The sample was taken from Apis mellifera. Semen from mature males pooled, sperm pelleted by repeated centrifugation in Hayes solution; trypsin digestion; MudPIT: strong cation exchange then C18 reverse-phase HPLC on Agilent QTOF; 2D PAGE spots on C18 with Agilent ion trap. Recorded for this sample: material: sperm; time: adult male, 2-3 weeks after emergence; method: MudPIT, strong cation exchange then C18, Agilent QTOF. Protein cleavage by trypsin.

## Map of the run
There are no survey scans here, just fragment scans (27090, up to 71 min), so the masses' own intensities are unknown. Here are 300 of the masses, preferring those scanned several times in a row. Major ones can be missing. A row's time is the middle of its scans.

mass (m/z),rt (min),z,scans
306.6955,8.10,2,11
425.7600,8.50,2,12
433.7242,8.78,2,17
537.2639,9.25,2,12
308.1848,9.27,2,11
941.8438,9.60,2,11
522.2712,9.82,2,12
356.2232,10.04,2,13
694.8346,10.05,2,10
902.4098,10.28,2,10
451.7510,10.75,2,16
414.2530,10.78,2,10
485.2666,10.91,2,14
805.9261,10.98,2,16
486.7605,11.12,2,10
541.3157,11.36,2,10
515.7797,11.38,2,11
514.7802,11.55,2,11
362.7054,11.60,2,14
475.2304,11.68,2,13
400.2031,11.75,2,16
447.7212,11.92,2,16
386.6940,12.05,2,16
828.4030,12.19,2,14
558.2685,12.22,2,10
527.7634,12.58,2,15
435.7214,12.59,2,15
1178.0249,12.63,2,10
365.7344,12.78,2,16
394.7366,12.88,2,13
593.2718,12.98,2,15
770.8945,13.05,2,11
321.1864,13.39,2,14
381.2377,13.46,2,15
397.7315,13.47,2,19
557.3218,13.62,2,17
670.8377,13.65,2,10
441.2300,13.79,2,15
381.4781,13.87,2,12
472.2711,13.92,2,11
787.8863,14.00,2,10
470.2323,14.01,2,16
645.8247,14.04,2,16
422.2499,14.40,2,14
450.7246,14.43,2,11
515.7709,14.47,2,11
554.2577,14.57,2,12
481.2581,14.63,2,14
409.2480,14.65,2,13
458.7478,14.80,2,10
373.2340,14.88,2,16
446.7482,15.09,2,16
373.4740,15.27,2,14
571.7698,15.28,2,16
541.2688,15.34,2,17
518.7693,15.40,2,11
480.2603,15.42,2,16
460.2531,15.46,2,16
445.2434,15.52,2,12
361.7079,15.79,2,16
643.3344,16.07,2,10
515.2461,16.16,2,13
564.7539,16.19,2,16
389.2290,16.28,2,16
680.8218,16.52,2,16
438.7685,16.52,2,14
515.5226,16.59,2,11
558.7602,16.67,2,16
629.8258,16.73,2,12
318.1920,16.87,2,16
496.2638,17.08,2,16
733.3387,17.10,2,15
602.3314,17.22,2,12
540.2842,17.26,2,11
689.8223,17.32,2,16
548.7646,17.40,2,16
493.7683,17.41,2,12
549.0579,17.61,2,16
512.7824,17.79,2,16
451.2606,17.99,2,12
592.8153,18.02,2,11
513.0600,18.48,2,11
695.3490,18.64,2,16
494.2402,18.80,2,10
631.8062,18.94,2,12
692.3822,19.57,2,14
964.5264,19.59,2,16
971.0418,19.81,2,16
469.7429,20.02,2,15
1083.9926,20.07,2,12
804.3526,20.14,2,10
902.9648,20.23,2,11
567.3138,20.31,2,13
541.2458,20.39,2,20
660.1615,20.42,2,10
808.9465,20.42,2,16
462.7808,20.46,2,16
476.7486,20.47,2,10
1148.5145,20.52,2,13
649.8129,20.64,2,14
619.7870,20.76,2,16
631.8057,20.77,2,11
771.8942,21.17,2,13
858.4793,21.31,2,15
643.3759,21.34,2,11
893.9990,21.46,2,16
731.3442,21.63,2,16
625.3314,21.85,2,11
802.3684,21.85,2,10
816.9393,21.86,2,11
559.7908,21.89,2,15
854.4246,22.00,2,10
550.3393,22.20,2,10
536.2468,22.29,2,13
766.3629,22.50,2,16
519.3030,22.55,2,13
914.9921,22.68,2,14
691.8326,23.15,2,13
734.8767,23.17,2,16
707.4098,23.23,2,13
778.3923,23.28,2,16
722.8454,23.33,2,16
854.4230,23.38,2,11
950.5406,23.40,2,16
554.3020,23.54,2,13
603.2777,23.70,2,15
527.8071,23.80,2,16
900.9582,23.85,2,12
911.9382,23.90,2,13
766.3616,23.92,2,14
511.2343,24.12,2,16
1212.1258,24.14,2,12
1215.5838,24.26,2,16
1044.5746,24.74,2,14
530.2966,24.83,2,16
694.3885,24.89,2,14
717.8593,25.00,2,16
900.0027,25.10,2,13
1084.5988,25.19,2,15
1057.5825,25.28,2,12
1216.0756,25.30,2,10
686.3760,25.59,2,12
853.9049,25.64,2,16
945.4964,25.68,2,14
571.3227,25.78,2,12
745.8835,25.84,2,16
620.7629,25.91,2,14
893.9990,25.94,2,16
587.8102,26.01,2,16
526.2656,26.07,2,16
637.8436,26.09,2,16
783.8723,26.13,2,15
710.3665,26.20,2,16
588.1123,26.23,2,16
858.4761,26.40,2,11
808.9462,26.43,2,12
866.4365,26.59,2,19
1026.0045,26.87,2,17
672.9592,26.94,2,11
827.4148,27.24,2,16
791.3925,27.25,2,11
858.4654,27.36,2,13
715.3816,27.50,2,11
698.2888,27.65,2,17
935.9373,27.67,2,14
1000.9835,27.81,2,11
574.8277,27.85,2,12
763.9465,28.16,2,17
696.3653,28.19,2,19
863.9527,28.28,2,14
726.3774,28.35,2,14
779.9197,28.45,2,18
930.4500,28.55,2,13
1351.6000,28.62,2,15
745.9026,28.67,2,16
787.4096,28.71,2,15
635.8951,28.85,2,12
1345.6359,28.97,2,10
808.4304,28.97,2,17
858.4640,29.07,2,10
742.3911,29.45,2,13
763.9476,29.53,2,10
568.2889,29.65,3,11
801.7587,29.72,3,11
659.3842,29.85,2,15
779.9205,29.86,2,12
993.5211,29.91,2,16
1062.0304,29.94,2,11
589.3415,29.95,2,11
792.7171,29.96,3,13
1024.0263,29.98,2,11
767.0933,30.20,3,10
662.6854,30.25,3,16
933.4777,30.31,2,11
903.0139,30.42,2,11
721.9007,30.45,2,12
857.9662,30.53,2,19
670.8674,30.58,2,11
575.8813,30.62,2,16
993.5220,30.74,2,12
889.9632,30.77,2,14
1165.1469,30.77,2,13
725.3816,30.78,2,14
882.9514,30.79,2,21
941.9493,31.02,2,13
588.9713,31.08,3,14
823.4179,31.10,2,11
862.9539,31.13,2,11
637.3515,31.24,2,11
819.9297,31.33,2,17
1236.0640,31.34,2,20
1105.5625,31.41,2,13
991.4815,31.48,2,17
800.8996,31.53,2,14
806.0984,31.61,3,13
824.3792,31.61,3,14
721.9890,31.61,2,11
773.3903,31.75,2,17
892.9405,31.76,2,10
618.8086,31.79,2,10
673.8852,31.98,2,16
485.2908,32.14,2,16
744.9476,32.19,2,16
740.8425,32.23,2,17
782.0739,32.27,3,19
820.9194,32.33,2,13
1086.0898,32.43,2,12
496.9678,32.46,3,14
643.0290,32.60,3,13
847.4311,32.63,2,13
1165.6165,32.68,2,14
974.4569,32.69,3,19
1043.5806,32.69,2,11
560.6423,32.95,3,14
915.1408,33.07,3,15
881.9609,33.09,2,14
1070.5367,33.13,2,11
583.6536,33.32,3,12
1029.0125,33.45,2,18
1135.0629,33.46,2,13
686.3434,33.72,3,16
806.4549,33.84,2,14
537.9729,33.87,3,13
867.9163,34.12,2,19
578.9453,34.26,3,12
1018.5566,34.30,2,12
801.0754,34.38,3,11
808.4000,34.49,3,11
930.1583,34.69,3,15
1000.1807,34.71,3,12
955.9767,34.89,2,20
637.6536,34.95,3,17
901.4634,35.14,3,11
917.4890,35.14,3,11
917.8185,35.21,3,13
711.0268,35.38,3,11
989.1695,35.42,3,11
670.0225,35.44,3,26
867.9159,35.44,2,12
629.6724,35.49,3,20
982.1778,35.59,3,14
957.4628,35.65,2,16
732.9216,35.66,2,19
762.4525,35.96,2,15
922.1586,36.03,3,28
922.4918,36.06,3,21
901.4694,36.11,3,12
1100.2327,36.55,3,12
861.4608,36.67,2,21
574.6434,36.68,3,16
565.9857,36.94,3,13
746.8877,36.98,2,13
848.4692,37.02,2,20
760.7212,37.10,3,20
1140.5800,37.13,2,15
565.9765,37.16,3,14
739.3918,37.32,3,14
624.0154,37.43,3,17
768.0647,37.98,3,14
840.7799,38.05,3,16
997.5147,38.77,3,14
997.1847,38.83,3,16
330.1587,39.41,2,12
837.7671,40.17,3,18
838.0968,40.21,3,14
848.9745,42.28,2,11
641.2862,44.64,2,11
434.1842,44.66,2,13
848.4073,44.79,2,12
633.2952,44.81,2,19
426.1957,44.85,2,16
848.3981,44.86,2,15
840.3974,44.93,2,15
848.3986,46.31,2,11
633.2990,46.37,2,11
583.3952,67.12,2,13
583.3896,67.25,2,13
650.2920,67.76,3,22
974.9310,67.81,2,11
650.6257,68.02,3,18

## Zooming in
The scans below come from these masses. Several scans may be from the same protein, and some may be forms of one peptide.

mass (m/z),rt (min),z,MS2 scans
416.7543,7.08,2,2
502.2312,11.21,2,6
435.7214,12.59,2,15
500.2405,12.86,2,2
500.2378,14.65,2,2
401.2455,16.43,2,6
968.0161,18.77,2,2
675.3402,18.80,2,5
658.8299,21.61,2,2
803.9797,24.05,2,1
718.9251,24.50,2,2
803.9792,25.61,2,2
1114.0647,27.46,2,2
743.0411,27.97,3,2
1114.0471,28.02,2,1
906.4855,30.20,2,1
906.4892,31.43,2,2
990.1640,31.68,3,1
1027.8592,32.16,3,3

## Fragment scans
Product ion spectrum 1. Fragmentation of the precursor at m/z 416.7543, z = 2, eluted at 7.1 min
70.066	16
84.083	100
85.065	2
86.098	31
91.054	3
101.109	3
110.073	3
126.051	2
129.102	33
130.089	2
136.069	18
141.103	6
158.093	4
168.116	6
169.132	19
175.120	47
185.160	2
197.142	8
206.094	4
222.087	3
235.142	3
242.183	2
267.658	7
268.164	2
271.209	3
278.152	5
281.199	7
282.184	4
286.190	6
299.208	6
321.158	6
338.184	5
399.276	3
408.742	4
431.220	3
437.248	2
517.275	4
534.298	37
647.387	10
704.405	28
Proposed peptide: KGLPVYR (confidence 99%)
Annotation:
- y1, 175.12
- y2, 338.18
- y3, 437.25
- y4, 534.30
- y4^2, 267.66
- y5, 647.39
- y6, 704.41
- b3, 299.21
- y1-NH3, 158.09
- y2-NH3, 321.16
- y4-NH3, 517.28
- b2-H2O, 168.12
- b3-H2O, 281.20
- b3-NH3, 282.18
- a1, 101.11
- a3, 271.21
- GLP internal, 268.16
- imm(P), 70.07
- imm(K-NH3), 84.08
- imm(L/I), 86.10

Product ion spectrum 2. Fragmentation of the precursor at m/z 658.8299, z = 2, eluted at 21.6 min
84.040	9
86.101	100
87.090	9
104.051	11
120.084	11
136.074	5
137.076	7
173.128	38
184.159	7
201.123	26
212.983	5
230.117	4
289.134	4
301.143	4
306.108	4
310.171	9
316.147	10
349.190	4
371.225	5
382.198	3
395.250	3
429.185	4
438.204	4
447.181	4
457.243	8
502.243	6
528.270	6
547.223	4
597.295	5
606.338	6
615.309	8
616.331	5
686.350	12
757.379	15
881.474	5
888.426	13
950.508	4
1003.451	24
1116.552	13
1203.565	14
Proposed peptide: ISLDMAASAFYK (confidence 99%)
Annotation:
- y2, 310.17
- y3, 457.24
- y4, 528.27
- y5, 615.31
- y6, 686.35
- y7, 757.38
- y8, 888.43
- y9, 1003.45
- y10, 1116.55
- y11, 1203.57
- b2, 201.12
- y5-H2O, 597.30
- a2, 173.13
- AAS internal, 230.12
- SLD internal, 316.15
- imm(M), 104.05
- imm(Y), 136.07

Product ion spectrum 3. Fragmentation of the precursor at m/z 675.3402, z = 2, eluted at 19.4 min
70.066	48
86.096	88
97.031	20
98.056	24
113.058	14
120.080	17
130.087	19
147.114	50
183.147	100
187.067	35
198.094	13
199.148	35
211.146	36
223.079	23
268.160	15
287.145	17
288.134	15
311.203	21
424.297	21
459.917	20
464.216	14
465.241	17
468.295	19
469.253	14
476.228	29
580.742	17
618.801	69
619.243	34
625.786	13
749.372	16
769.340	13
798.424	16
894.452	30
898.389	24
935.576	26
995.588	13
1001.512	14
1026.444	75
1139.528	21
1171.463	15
Proposed peptide: IPIGAESFADAMK (confidence 99%)
Annotation:
- y1, 147.11
- y4, 464.22
- y7, 769.34
- y8, 898.39
- y10, 1026.44
- y11, 1139.53
- y12^2, 618.80
- b2, 211.15
- b10, 1001.51
- y1-NH3, 130.09
- y9-H2O^2, 476.23
- a2, 183.15
- AD internal, 187.07
- PIG internal, 268.16
- imm(P), 70.07
- imm(L/I), 86.10
- imm(F), 120.08

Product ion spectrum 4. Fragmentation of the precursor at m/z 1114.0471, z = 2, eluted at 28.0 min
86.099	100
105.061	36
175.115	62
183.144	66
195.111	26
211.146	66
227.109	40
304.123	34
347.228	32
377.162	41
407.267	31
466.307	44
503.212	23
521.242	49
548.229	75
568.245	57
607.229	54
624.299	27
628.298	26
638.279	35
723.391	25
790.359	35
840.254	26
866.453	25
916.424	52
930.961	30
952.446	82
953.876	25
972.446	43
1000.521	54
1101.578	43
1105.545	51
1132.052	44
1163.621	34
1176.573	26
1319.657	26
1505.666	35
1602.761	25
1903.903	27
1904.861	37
Proposed peptide: LPLPVSDEGAFTPLEIEEDR (confidence 90%)
Annotation:
- y1, 175.12
- y4, 548.23
- y6, 790.36
- y8, 1000.52
- y9, 1101.58
- y11, 1319.66
- y13, 1505.67
- y17, 1903.90
- y17^2, 952.45
- b2, 211.15
- y14-H2O, 1602.76
- a2, 183.14
- prec-NH3^2, 1105.55
- PLPV internal, 407.27
- imm(L/I), 86.10

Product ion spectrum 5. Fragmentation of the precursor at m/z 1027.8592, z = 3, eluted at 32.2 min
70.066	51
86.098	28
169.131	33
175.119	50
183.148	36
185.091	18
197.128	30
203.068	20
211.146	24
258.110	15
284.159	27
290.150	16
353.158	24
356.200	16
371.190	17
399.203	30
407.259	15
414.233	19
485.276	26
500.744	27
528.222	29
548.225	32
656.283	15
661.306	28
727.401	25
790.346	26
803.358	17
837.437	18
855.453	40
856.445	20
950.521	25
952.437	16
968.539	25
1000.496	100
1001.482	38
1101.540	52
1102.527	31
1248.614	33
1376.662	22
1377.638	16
Compared with scan 4, this peptide measures about 854.48 Da heavier. The peaks in common include scan 4's y1, y4, y6 and y17^2.
Proposed peptide: IATAQEIQLPLPVSDEGAFTPLEIEEDR (confidence 99%)
Annotation:
- y1, 175.12
- y2, 290.15
- y4, 548.23
- y5, 661.31
- y6, 790.35
- y8, 1000.50
- y8^2, 500.74
- y9, 1101.54
- y10, 1248.61
- y12, 1376.66
- y17^2, 952.44
- b5, 485.28
- b7, 727.40
- b8, 855.45
- b9, 968.54
- b8-H2O, 837.44
- b9-H2O, 950.52
- PV-CO internal, 169.13
- LP-CO internal, 183.15
- PV internal, 197.13
- SD internal, 203.07
- LP internal, 211.15
- QE internal, 258.11
- PVS internal, 284.16
- QEI internal, 371.19
- PLPV internal, 407.26
- PVSDE internal, 528.22
- imm(P), 70.07
- imm(L/I), 86.10
- b8+i, 856.45
- y9+i, 1102.53

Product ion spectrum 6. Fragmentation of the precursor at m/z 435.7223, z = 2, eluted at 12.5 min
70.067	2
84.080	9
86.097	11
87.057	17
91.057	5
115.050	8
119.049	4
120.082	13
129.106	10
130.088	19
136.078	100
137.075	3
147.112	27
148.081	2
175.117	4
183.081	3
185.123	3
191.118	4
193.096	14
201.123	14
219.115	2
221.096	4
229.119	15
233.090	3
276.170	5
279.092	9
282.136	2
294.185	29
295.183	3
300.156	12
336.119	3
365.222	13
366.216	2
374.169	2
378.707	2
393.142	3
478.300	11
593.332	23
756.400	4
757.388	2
Proposed peptide: GGYDLAFK (confidence 99%)
Annotation:
- y1, 147.11
- y2, 294.19
- y3, 365.22
- y4, 478.30
- y5, 593.33
- y6, 756.40
- y6^2, 378.71
- b2, 115.05
- b4, 393.14
- y1-H2O, 129.11
- y1-NH3, 130.09
- y2-H2O, 276.17
- a2, 87.06
- AF-CO internal, 191.12
- GY-CO internal, 193.10
- DL-CO internal, 201.12
- AF internal, 219.12
- GY internal, 221.10
- DL internal, 229.12
- DLA internal, 300.16
- GYD internal, 336.12
- imm(K-NH3), 84.08
- imm(L/I), 86.10
- imm(F), 120.08
- imm(Y), 136.08

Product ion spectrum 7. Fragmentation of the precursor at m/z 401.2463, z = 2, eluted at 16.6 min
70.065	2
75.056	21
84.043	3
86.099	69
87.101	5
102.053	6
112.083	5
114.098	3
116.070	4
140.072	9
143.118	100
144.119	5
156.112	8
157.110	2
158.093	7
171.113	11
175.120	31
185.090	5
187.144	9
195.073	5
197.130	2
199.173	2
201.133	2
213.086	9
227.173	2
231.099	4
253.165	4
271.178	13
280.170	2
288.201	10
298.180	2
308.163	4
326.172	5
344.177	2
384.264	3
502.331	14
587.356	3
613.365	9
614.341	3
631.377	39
Proposed peptide: unknown

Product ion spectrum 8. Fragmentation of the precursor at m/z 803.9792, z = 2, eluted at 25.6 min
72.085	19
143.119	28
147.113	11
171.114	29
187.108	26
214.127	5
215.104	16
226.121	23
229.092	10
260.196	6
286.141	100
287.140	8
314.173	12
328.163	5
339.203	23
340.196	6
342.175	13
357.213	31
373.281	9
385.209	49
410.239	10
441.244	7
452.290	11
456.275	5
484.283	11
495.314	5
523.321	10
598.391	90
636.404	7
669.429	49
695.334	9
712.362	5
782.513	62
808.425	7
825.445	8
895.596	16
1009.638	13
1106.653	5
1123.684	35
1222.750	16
Proposed peptide: AVDVVNNIIAPQLLK (confidence 99%)
Annotation:
- y1, 147.11
- y2, 260.20
- y3, 373.28
- y5, 598.39
- y6, 669.43
- y7, 782.51
- y8, 895.60
- y9, 1009.64
- y10, 1123.68
- y11, 1222.75
- b2, 171.11
- b3, 286.14
- b4, 385.21
- b5, 484.28
- b7, 712.36
- b8, 825.45
- b7-NH3, 695.33
- b8-NH3, 808.43
- a2, 143.12
- a4, 357.21
- a5, 456.28
- VD-CO internal, 187.11
- VD internal, 215.10
- PQ internal, 226.12
- NN internal, 229.09
- VDV internal, 314.17
- VNN internal, 328.16
- PQL internal, 339.20
- NNI internal, 342.18
- IAPQ internal, 410.24
- VNNI internal, 441.24
- PQLL internal, 452.29
- b3+i, 287.14

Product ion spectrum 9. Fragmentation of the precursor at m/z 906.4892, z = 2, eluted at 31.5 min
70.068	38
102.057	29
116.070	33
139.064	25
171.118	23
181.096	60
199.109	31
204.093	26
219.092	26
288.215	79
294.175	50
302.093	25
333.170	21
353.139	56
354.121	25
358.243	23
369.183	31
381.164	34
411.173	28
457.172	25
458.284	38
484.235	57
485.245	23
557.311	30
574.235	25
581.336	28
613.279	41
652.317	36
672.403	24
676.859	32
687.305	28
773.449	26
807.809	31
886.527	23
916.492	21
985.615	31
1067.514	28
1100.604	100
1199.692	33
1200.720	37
Proposed peptide: GDPTLEVDVITDVGLLR (confidence 90%)
Annotation:
- y6, 672.40
- y7, 773.45
- y8, 886.53
- y9, 985.62
- y10, 1100.60
- y11, 1199.69
- b5, 484.24
- b6, 613.28
- b4-H2O, 353.14
- imm(E), 102.06
- b5+i, 485.25

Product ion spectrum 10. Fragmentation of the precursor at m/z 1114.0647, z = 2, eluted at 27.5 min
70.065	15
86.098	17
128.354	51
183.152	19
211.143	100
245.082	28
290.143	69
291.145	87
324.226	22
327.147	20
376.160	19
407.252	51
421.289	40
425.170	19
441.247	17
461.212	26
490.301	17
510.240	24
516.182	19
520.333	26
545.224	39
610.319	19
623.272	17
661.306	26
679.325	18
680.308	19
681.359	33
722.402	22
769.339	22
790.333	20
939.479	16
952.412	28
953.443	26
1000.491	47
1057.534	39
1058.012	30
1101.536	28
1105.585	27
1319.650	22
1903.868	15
The same precursor as scan 4. Recurring here: scan 4's b2, y11 and y17.
Proposed peptide: LPLPVSDEGAFTPLEIEEDR (confidence 99%)
Annotation:
- y2, 290.14
- y5, 661.31
- y6, 790.33
- y8, 1000.49
- y9, 1101.54
- y11, 1319.65
- y17, 1903.87
- y17^2, 952.41
- y19^2, 1057.53
- b2, 211.14
- b3, 324.23
- b4, 421.29
- b5, 520.33
- b7, 722.40
- y12-NH3^2, 680.31
- a2, 183.15
- imm(P), 70.07
- imm(L/I), 86.10

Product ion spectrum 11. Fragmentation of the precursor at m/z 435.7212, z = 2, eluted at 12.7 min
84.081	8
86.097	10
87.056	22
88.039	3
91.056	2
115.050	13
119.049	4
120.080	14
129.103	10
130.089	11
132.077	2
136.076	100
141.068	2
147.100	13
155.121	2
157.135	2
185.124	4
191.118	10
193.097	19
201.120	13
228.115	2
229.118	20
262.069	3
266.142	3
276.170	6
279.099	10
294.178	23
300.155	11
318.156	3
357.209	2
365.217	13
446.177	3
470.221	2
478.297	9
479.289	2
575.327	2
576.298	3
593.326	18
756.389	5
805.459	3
The same precursor as scan 6 and at about the same time. Shared peaks include scan 6's b2, y2, y3, y4, y5 and y6.
Proposed peptide: GGYDLAFK (confidence 99%)
Annotation:
- y2, 294.18
- y3, 365.22
- y4, 478.30
- y5, 593.33
- y6, 756.39
- b2, 115.05
- y1-H2O, 129.10
- y2-H2O, 276.17
- y5-NH3, 576.30
- a2, 87.06
- LA-CO internal, 157.14
- LA internal, 185.12
- DL-CO internal, 201.12
- DL internal, 229.12
- YD internal, 279.10
- DLA internal, 300.16
- imm(K-NH3), 84.08
- imm(L/I), 86.10
- imm(D), 88.04
- imm(F), 120.08
- imm(Y), 136.08

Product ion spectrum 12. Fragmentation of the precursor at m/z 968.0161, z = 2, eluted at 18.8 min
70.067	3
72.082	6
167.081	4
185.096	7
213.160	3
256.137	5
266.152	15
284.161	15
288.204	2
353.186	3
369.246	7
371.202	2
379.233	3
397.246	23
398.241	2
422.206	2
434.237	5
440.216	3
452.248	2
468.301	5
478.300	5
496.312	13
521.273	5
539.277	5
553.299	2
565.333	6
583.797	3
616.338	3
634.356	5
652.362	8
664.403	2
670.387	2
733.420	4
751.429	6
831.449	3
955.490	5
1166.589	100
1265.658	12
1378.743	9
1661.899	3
Proposed peptide: SSVPSVLVPNPNQAQELR (confidence 90%)
Annotation:
- y2, 288.20
- y5, 616.34
- y8, 955.49
- y10, 1166.59
- y10^2, 583.80
- y11, 1265.66
- y12, 1378.74
- y15, 1661.90
- y15^2, 831.45
- b4-H2O, 353.19
- b5-H2O, 440.22
- b6-H2O, 539.28
- b7-H2O, 652.36
- b8-H2O, 751.43
- VL internal, 213.16
- SVP-H2O internal, 266.15
- SVP internal, 284.16
- PSVL internal, 397.25
- PSVLV internal, 496.31
- imm(P), 70.07
- imm(V), 72.08

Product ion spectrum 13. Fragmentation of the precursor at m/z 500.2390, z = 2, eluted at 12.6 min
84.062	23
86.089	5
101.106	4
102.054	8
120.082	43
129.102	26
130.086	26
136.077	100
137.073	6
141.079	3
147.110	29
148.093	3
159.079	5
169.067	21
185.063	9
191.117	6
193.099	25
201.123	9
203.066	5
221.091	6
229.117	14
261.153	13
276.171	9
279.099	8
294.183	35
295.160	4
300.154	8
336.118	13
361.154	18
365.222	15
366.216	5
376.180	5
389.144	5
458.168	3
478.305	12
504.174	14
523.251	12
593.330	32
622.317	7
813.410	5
Compared with scan 6, this peptide measures about 129.03 Da heavier. Shared peaks include scan 6's y1, y2, y3, y4 and y5.
Proposed peptide: EGGYDLAFK (confidence 99%)
Annotation:
- y1, 147.11
- y2, 294.18
- y3, 365.22
- y4, 478.31
- y5, 593.33
- y7, 813.41
- y1-H2O, 129.10
- y1-NH3, 130.09
- y2-H2O, 276.17
- b2-H2O, 169.07
- b4-H2O, 389.14
- b5-H2O, 504.17
- a1, 102.05
- a2, 159.08
- GY-CO internal, 193.10
- DL-CO internal, 201.12
- GY internal, 221.09
- DL internal, 229.12
- YD internal, 279.10
- DLA internal, 300.15
- GYD internal, 336.12
- imm(K), 101.11
- imm(F), 120.08
- imm(Y), 136.08

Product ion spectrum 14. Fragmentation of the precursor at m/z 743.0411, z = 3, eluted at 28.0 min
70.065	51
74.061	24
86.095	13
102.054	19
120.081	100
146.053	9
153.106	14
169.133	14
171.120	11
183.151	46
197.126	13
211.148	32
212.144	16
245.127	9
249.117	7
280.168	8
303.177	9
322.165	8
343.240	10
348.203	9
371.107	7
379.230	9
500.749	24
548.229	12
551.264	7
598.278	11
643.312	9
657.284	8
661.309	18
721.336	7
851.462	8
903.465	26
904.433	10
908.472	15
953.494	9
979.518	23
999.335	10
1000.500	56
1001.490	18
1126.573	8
The same neutral mass as scan 10, in a different charge state and at about the same time. Recurring here: that scan's b2, y5 and y8.
Proposed peptide: LPLPVSDEGAFTPLEIEEDR (confidence 90%)
Annotation:
- y4, 548.23
- y5, 661.31
- y7, 903.47
- y8, 1000.50
- y8^2, 500.75
- y9^2, 551.26
- b2, 211.15
- b8, 851.46
- b9, 908.47
- b10, 979.52
- b11, 1126.57
- y5-H2O, 643.31
- y5-H2O^2, 322.17
- a2, 183.15
- PV-CO internal, 169.13
- PV internal, 197.13
- imm(P), 70.07
- imm(T), 74.06
- imm(L/I), 86.10
- imm(E), 102.05
- imm(F), 120.08
- y8+i, 1001.49

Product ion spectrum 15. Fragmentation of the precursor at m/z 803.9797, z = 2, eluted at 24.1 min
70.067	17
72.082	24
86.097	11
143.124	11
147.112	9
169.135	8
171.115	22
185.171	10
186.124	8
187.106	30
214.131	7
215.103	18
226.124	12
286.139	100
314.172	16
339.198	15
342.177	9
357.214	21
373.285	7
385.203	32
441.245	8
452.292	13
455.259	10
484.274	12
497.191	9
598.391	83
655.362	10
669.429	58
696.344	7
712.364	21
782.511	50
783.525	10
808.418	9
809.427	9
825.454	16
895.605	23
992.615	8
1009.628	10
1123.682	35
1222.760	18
Same precursor as scan 8, but 2 min earlier. Shared peaks include that scan's y3, y5, y6, y7, y8, y9, y10 and y11.
Proposed peptide: AVDVVNNIIAPQLLK (confidence 99%)
Annotation:
- y1, 147.11
- y3, 373.29
- y5, 598.39
- y6, 669.43
- y7, 782.51
- y8, 895.61
- y9, 1009.63
- y10, 1123.68
- y11, 1222.76
- b2, 171.12
- b3, 286.14
- b4, 385.20
- b5, 484.27
- b7, 712.36
- b8, 825.45
- y9-NH3, 992.62
- b8-NH3, 808.42
- a4, 357.21
- VD-CO internal, 187.11
- VD internal, 215.10
- VDV internal, 314.17
- PQL internal, 339.20
- NNI internal, 342.18
- VNNI internal, 441.25
- PQLL internal, 452.29
- NNII internal, 455.26
- imm(P), 70.07
- imm(V), 72.08
- imm(L/I), 86.10
- y7+i, 783.53
- b8-NH3+i, 809.43

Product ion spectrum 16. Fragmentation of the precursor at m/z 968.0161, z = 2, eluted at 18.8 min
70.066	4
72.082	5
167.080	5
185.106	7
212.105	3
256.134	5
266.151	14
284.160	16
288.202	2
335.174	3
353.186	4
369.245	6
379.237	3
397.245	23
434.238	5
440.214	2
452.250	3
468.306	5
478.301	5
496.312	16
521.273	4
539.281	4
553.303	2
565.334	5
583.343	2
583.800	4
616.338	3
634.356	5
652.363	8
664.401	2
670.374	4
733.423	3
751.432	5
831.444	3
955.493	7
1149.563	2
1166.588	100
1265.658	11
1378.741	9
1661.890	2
The same precursor as scan 12 and at about the same time. The peaks in common include that scan's y5, y8, y10, y10^2, y11, y12, y15 and y15^2.
Proposed peptide: SSVPSVLVPNPNQAQELR (confidence 90%)
Annotation:
- y2, 288.20
- y5, 616.34
- y8, 955.49
- y10, 1166.59
- y10^2, 583.80
- y11, 1265.66
- y12, 1378.74
- y15, 1661.89
- y15^2, 831.44
- b7, 670.37
- y10-NH3, 1149.56
- b5-H2O, 440.21
- b6-H2O, 539.28
- b7-H2O, 652.36
- b8-H2O, 751.43
- PN internal, 212.11
- SVP-H2O internal, 266.15
- SVP internal, 284.16
- PSVL internal, 397.25
- PSVLV internal, 496.31
- imm(P), 70.07
- imm(V), 72.08

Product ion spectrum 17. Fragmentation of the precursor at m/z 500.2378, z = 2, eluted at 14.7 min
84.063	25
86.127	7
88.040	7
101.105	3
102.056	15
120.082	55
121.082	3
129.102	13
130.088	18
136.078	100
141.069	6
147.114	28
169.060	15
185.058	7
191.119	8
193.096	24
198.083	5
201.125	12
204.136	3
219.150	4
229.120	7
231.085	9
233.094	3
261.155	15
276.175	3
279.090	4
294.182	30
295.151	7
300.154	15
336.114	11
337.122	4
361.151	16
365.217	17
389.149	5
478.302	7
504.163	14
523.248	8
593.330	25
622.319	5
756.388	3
The same precursor as scan 13, but 2 min later. Recurring here: that scan's y1, y2, y3, y4 and y5.
Proposed peptide: EGGYDLAFK (confidence 90%)
Annotation:
- y1, 147.11
- y2, 294.18
- y3, 365.22
- y4, 478.30
- y5, 593.33
- y6, 756.39
- y1-H2O, 129.10
- y1-NH3, 130.09
- y2-H2O, 276.18
- b2-H2O, 169.06
- b4-H2O, 389.15
- b5-H2O, 504.16
- a1, 102.06
- DL-CO internal, 201.13
- DL internal, 229.12
- DLA internal, 300.15
- GYD internal, 336.11
- imm(D), 88.04
- imm(K), 101.11
- imm(F), 120.08
- imm(Y), 136.08
- imm(F)+i, 121.08
- GYD internal+i, 337.12

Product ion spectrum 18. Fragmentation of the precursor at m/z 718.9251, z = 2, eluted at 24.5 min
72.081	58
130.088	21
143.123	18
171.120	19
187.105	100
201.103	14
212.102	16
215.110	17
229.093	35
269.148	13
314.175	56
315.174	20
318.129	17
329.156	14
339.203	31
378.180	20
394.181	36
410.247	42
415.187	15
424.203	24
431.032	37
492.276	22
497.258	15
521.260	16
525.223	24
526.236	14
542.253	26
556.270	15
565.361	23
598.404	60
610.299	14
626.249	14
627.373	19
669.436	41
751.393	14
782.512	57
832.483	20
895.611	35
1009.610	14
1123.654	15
Against scan 8, the neutral mass is about 170.11 Da lighter. The peaks in common include that scan's y5, y6, y7 and y8. Moved by the same mass: scan 8's b5 to 314.18 (b3 here), b7 to 542.25 (b5 here).
Proposed peptide: DVVNNIIAPQLLK (confidence 99%)
Annotation:
- y5, 598.40
- y6, 669.44
- y7, 782.51
- y8, 895.61
- y9, 1009.61
- y10, 1123.65
- b2, 215.11
- b3, 314.18
- b5, 542.25
- y1-NH3, 130.09
- b5-NH3, 525.22
- b7-NH3, 751.39
- a2, 187.11
- NN-CO internal, 201.10
- NN internal, 229.09
- PQL internal, 339.20
- IAPQ internal, 410.25
- imm(V), 72.08
- b3+i, 315.17

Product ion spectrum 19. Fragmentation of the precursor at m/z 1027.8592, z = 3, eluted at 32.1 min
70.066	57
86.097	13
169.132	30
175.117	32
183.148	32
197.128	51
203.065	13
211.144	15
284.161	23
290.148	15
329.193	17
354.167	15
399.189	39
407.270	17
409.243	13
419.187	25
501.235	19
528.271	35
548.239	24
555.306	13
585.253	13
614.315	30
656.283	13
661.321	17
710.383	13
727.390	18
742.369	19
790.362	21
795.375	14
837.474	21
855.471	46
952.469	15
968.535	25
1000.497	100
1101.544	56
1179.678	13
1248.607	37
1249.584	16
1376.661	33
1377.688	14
The same precursor as scan 5 and at about the same time. The peaks in common include that scan's y2, y4, y5, y6, y8, y9, y10 and y12.
Proposed peptide: IATAQEIQLPLPVSDEGAFTPLEIEEDR (confidence 99%)
Annotation:
- y1, 175.12
- y2, 290.15
- y3, 419.19
- y4, 548.24
- y5, 661.32
- y6, 790.36
- y8, 1000.50
- y9, 1101.54
- y10, 1248.61
- y12, 1376.66
- y17^2, 952.47
- b6, 614.32
- b7, 727.39
- b8, 855.47
- b9, 968.54
- b7-NH3, 710.38
- b8-H2O, 837.47
- PV-CO internal, 169.13
- LP-CO internal, 183.15
- PV internal, 197.13
- SD internal, 203.07
- LP internal, 211.14
- PVS internal, 284.16
- PVSD internal, 399.19
- PLPV internal, 407.27
- PVSDEG internal, 585.25
- imm(P), 70.07
- imm(L/I), 86.10

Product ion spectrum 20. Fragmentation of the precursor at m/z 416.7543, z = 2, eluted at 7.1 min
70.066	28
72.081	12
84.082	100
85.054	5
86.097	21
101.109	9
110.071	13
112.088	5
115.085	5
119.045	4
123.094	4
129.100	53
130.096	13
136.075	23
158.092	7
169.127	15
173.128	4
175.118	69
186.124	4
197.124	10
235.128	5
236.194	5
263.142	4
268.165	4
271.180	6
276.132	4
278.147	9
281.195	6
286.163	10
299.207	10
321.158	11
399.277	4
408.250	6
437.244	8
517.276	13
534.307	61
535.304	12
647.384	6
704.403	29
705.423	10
The same precursor as scan 1 and at about the same time. The peaks in common include scan 1's b3, y1, y3, y4, y5 and y6.
Proposed peptide: KGLPVYR (confidence 99%)
Annotation:
- y1, 175.12
- y3, 437.24
- y4, 534.31
- y5, 647.38
- y6, 704.40
- b2, 186.12
- b3, 299.21
- y1-NH3, 158.09
- y2-NH3, 321.16
- y4-NH3, 517.28
- b3-H2O, 281.20
- a1, 101.11
- PV internal, 197.12
- VY internal, 263.14
- GLP internal, 268.17
- imm(P), 70.07
- imm(V), 72.08
- imm(K-NH3), 84.08
- imm(L/I), 86.10
- imm(R-NH3), 112.09
- imm(Y), 136.08
- y4+i, 535.30

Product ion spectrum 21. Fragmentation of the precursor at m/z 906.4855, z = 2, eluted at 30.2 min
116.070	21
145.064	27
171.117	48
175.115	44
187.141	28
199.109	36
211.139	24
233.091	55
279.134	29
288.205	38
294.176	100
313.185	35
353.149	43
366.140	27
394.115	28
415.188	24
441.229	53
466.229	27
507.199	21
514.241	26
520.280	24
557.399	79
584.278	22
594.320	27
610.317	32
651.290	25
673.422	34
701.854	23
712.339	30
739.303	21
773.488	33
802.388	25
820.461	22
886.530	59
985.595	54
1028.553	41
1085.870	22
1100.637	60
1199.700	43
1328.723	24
Same precursor as scan 9. Shared peaks include scan 9's y8, y9 and y11.
Proposed peptide: GDPTLEVDVITDVGLLR (confidence 99%)
Annotation:
- y1, 175.12
- y2, 288.21
- y5, 557.40
- y8, 886.53
- y9, 985.60
- y10, 1100.64
- y11, 1199.70
- y12, 1328.72
- y15^2, 820.46
- b7, 712.34
- b4-H2O, 353.15
- b5-H2O, 466.23
- a2, 145.06
- PTLE internal, 441.23

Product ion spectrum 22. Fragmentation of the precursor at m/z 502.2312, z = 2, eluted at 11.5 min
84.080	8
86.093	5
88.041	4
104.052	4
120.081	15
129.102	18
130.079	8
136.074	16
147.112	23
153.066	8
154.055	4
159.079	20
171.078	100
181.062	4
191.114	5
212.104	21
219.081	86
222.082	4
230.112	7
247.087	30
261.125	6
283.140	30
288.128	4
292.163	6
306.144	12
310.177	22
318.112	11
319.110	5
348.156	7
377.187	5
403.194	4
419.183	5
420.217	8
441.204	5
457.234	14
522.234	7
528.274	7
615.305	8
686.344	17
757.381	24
Against scan 2, the neutral mass is about 313.20 Da lighter. The peaks in common include that scan's y2, y3, y4, y5, y6 and y7.
Proposed peptide: DMAASAFYK (confidence 99%)
Annotation:
- y1, 147.11
- y2, 310.18
- y3, 457.23
- y4, 528.27
- y5, 615.31
- y6, 686.34
- y7, 757.38
- b3, 318.11
- y1-H2O, 129.10
- y2-H2O, 292.16
- a1, 88.04
- a2, 219.08
- AAS-H2O internal, 212.10
- AAS internal, 230.11
- SAF-H2O internal, 288.13
- SAF internal, 306.14
- imm(K-NH3), 84.08
- imm(M), 104.05
- imm(F), 120.08
- imm(Y), 136.07
- b3+i, 319.11

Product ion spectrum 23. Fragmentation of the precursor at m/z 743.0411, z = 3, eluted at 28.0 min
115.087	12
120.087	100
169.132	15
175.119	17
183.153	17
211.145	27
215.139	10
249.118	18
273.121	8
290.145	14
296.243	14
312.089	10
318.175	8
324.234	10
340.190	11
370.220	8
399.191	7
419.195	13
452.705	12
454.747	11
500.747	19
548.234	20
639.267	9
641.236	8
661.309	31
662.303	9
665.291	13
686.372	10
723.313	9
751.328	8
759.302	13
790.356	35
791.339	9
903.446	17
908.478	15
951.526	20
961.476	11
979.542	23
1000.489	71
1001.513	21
The same precursor as scan 14 and at about the same time. Recurring here: that scan's b2, b9, y4, y5, y7, y8 and y8^2.
Proposed peptide: LPLPVSDEGAFTPLEIEEDR (confidence 99%)
Annotation:
- y1, 175.12
- y2, 290.15
- y3, 419.20
- y4, 548.23
- y5, 661.31
- y6, 790.36
- y7, 903.45
- y8, 1000.49
- y8^2, 500.75
- b2, 211.15
- b3, 324.23
- b9, 908.48
- b10, 979.54
- y2-NH3, 273.12
- b10-H2O, 961.48
- a2, 183.15
- a3, 296.24
- a10, 951.53
- PLE internal, 340.19
- PVSD internal, 399.19
- y5+i, 662.30

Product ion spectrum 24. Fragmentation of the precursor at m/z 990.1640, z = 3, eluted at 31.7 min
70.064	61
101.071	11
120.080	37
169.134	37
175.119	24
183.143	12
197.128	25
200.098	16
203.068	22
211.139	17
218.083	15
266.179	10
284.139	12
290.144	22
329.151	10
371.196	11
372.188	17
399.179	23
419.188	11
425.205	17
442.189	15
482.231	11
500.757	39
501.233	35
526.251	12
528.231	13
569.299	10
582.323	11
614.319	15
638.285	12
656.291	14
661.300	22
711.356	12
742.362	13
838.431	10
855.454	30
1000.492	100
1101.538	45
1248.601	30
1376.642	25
Compared with scan 5, this peptide measures about 113.09 Da lighter. The peaks in common include that scan's y1, y2, y5, y8, y9, y10 and y12. Shifted by that mass: that scan's b5 to 372.19 (b4 here), b7 to 614.32 (b6 here), b8 to 742.36 (b7 here), b9 to 855.45 (b8 here).
Proposed peptide: ATAQEIQLPLPVSDEGAFTPLEIEEDR (confidence 99%)
Annotation:
- y1, 175.12
- y2, 290.14
- y3, 419.19
- y5, 661.30
- y8, 1000.49
- y8^2, 500.76
- y9, 1101.54
- y10, 1248.60
- y12, 1376.64
- b4, 372.19
- b5, 501.23
- b6, 614.32
- b7, 742.36
- b8, 855.45
- b8-NH3, 838.43
- PV-CO internal, 169.13
- PV internal, 197.13
- AQ internal, 200.10
- SD internal, 203.07
- LP internal, 211.14
- QEI internal, 371.20
- PVSDE internal, 528.23
- PLEIEE internal, 711.36
- imm(P), 70.06
- imm(Q), 101.07
- imm(F), 120.08

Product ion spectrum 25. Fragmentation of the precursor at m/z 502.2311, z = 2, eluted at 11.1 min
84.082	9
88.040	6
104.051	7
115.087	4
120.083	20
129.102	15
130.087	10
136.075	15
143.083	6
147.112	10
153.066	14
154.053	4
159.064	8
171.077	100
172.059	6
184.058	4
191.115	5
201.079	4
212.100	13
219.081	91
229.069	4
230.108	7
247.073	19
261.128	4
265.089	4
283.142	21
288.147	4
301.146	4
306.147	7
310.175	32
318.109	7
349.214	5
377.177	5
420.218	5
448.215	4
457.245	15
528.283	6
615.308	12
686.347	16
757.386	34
Same precursor as scan 22 and at about the same time. The peaks in common include scan 22's b3, y1, y2, y3, y4, y5, y6 and y7.
Proposed peptide: DMAASAFYK (confidence 99%)
Annotation:
- y1, 147.11
- y2, 310.18
- y3, 457.25
- y4, 528.28
- y5, 615.31
- y6, 686.35
- y7, 757.39
- b2, 247.07
- b3, 318.11
- y1-H2O, 129.10
- y1-NH3, 130.09
- a1, 88.04
- a2, 219.08
- AA-CO internal, 115.09
- AA internal, 143.08
- AAS-H2O internal, 212.10
- AAS internal, 230.11
- AASA internal, 301.15
- SAF internal, 306.15
- ASAF internal, 377.18
- imm(K-NH3), 84.08
- imm(M), 104.05
- imm(F), 120.08
- imm(Y), 136.08

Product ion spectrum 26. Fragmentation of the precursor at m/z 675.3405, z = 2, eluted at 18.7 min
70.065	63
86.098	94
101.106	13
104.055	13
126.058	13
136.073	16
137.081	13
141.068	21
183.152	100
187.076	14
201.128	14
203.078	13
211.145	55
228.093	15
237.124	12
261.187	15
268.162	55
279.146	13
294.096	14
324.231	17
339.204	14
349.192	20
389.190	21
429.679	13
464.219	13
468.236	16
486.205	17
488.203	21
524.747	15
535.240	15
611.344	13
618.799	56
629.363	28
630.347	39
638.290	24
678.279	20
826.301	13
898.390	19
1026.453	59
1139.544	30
The same precursor as scan 3. The peaks in common include that scan's b2, y4, y8, y10, y11 and y12^2.
Proposed peptide: IPIGAESFADAMK (confidence 99%)
Annotation:
- y3, 349.19
- y4, 464.22
- y8, 898.39
- y10, 1026.45
- y11, 1139.54
- y12^2, 618.80
- b2, 211.15
- b3, 324.23
- a2, 183.15
- PIG internal, 268.16
- PIGA internal, 339.20
- imm(P), 70.07
- imm(L/I), 86.10
- imm(K), 101.11
- imm(M), 104.06

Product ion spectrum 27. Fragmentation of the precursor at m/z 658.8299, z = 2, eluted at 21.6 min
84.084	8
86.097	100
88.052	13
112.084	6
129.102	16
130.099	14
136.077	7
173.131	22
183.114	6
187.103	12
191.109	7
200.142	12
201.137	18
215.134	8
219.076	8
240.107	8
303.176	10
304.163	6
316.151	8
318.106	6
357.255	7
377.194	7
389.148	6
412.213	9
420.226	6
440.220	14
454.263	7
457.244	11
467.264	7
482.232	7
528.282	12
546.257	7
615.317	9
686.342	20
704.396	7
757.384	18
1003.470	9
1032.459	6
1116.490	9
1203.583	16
The same precursor as scan 2 and at about the same time. The peaks in common include that scan's y3, y4, y5, y6, y7, y9 and y11.
Proposed peptide: ISLDMAASAFYK (confidence 99%)
Annotation:
- y3, 457.24
- y4, 528.28
- y5, 615.32
- y6, 686.34
- y7, 757.38
- y9, 1003.47
- y11, 1203.58
- y1-H2O, 129.10
- y3-NH3, 440.22
- b2-H2O, 183.11
- a2, 173.13
- SLD internal, 316.15
- DMA internal, 318.11
- DMAA internal, 389.15
- imm(L/I), 86.10
- imm(Y), 136.08

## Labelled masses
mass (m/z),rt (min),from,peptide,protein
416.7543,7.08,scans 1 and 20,KGLPVYR,Enolase (A0A7M7LR35)
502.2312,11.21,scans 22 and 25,DMAASAFYK,Enolase (A0A7M7LR35)
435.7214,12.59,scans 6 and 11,GGYDLAFK,Enolase (A0A7M7LR35)
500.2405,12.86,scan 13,EGGYDLAFK,Enolase (A0A7M7LR35)
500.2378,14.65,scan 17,EGGYDLAFK,Enolase (A0A7M7LR35)
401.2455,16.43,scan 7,unlabelled,-
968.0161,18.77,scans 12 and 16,SSVPSVLVPNPNQAQELR,Enolase (A0A7M7LR35)
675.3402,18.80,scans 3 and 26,IPIGAESFADAMK,Enolase (A0A7M7LR35)
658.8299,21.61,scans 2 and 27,ISLDMAASAFYK,Enolase (A0A7M7LR35)
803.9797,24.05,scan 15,AVDVVNNIIAPQLLK,Enolase (A0A7M7LR35)
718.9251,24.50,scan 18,DVVNNIIAPQLLK,Enolase (A0A7M7LR35)
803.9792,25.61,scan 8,AVDVVNNIIAPQLLK,Enolase (A0A7M7LR35)
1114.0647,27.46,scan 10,LPLPVSDEGAFTPLEIEEDR,Enolase (A0A7M7LR35)
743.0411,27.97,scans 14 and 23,LPLPVSDEGAFTPLEIEEDR,Enolase (A0A7M7LR35)
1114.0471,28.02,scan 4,LPLPVSDEGAFTPLEIEEDR,Enolase (A0A7M7LR35)
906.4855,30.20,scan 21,GDPTLEVDVITDVGLLR,Enolase (A0A7M7LR35)
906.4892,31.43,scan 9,GDPTLEVDVITDVGLLR,Enolase (A0A7M7LR35)
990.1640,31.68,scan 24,ATAQEIQLPLPVSDEGAFTPLEIEEDR,Enolase (A0A7M7LR35)
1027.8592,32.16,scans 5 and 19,IATAQEIQLPLPVSDEGAFTPLEIEEDR,Enolase (A0A7M7LR35)

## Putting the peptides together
- Scans 1, 2, 3, 4, 5, 6, 8, 9, 10, 11, 12, 13, 14, 15, 16, 17, 18, 19, 20, 21, 22, 23, 24, 25, 26 and 27: 13 peptides of Enolase (102655754, A0A7M7LR35). These scans cover residues 16-50, 65-79, 126-132, 171-183, 196-223 and 244-264 of its 437 residues.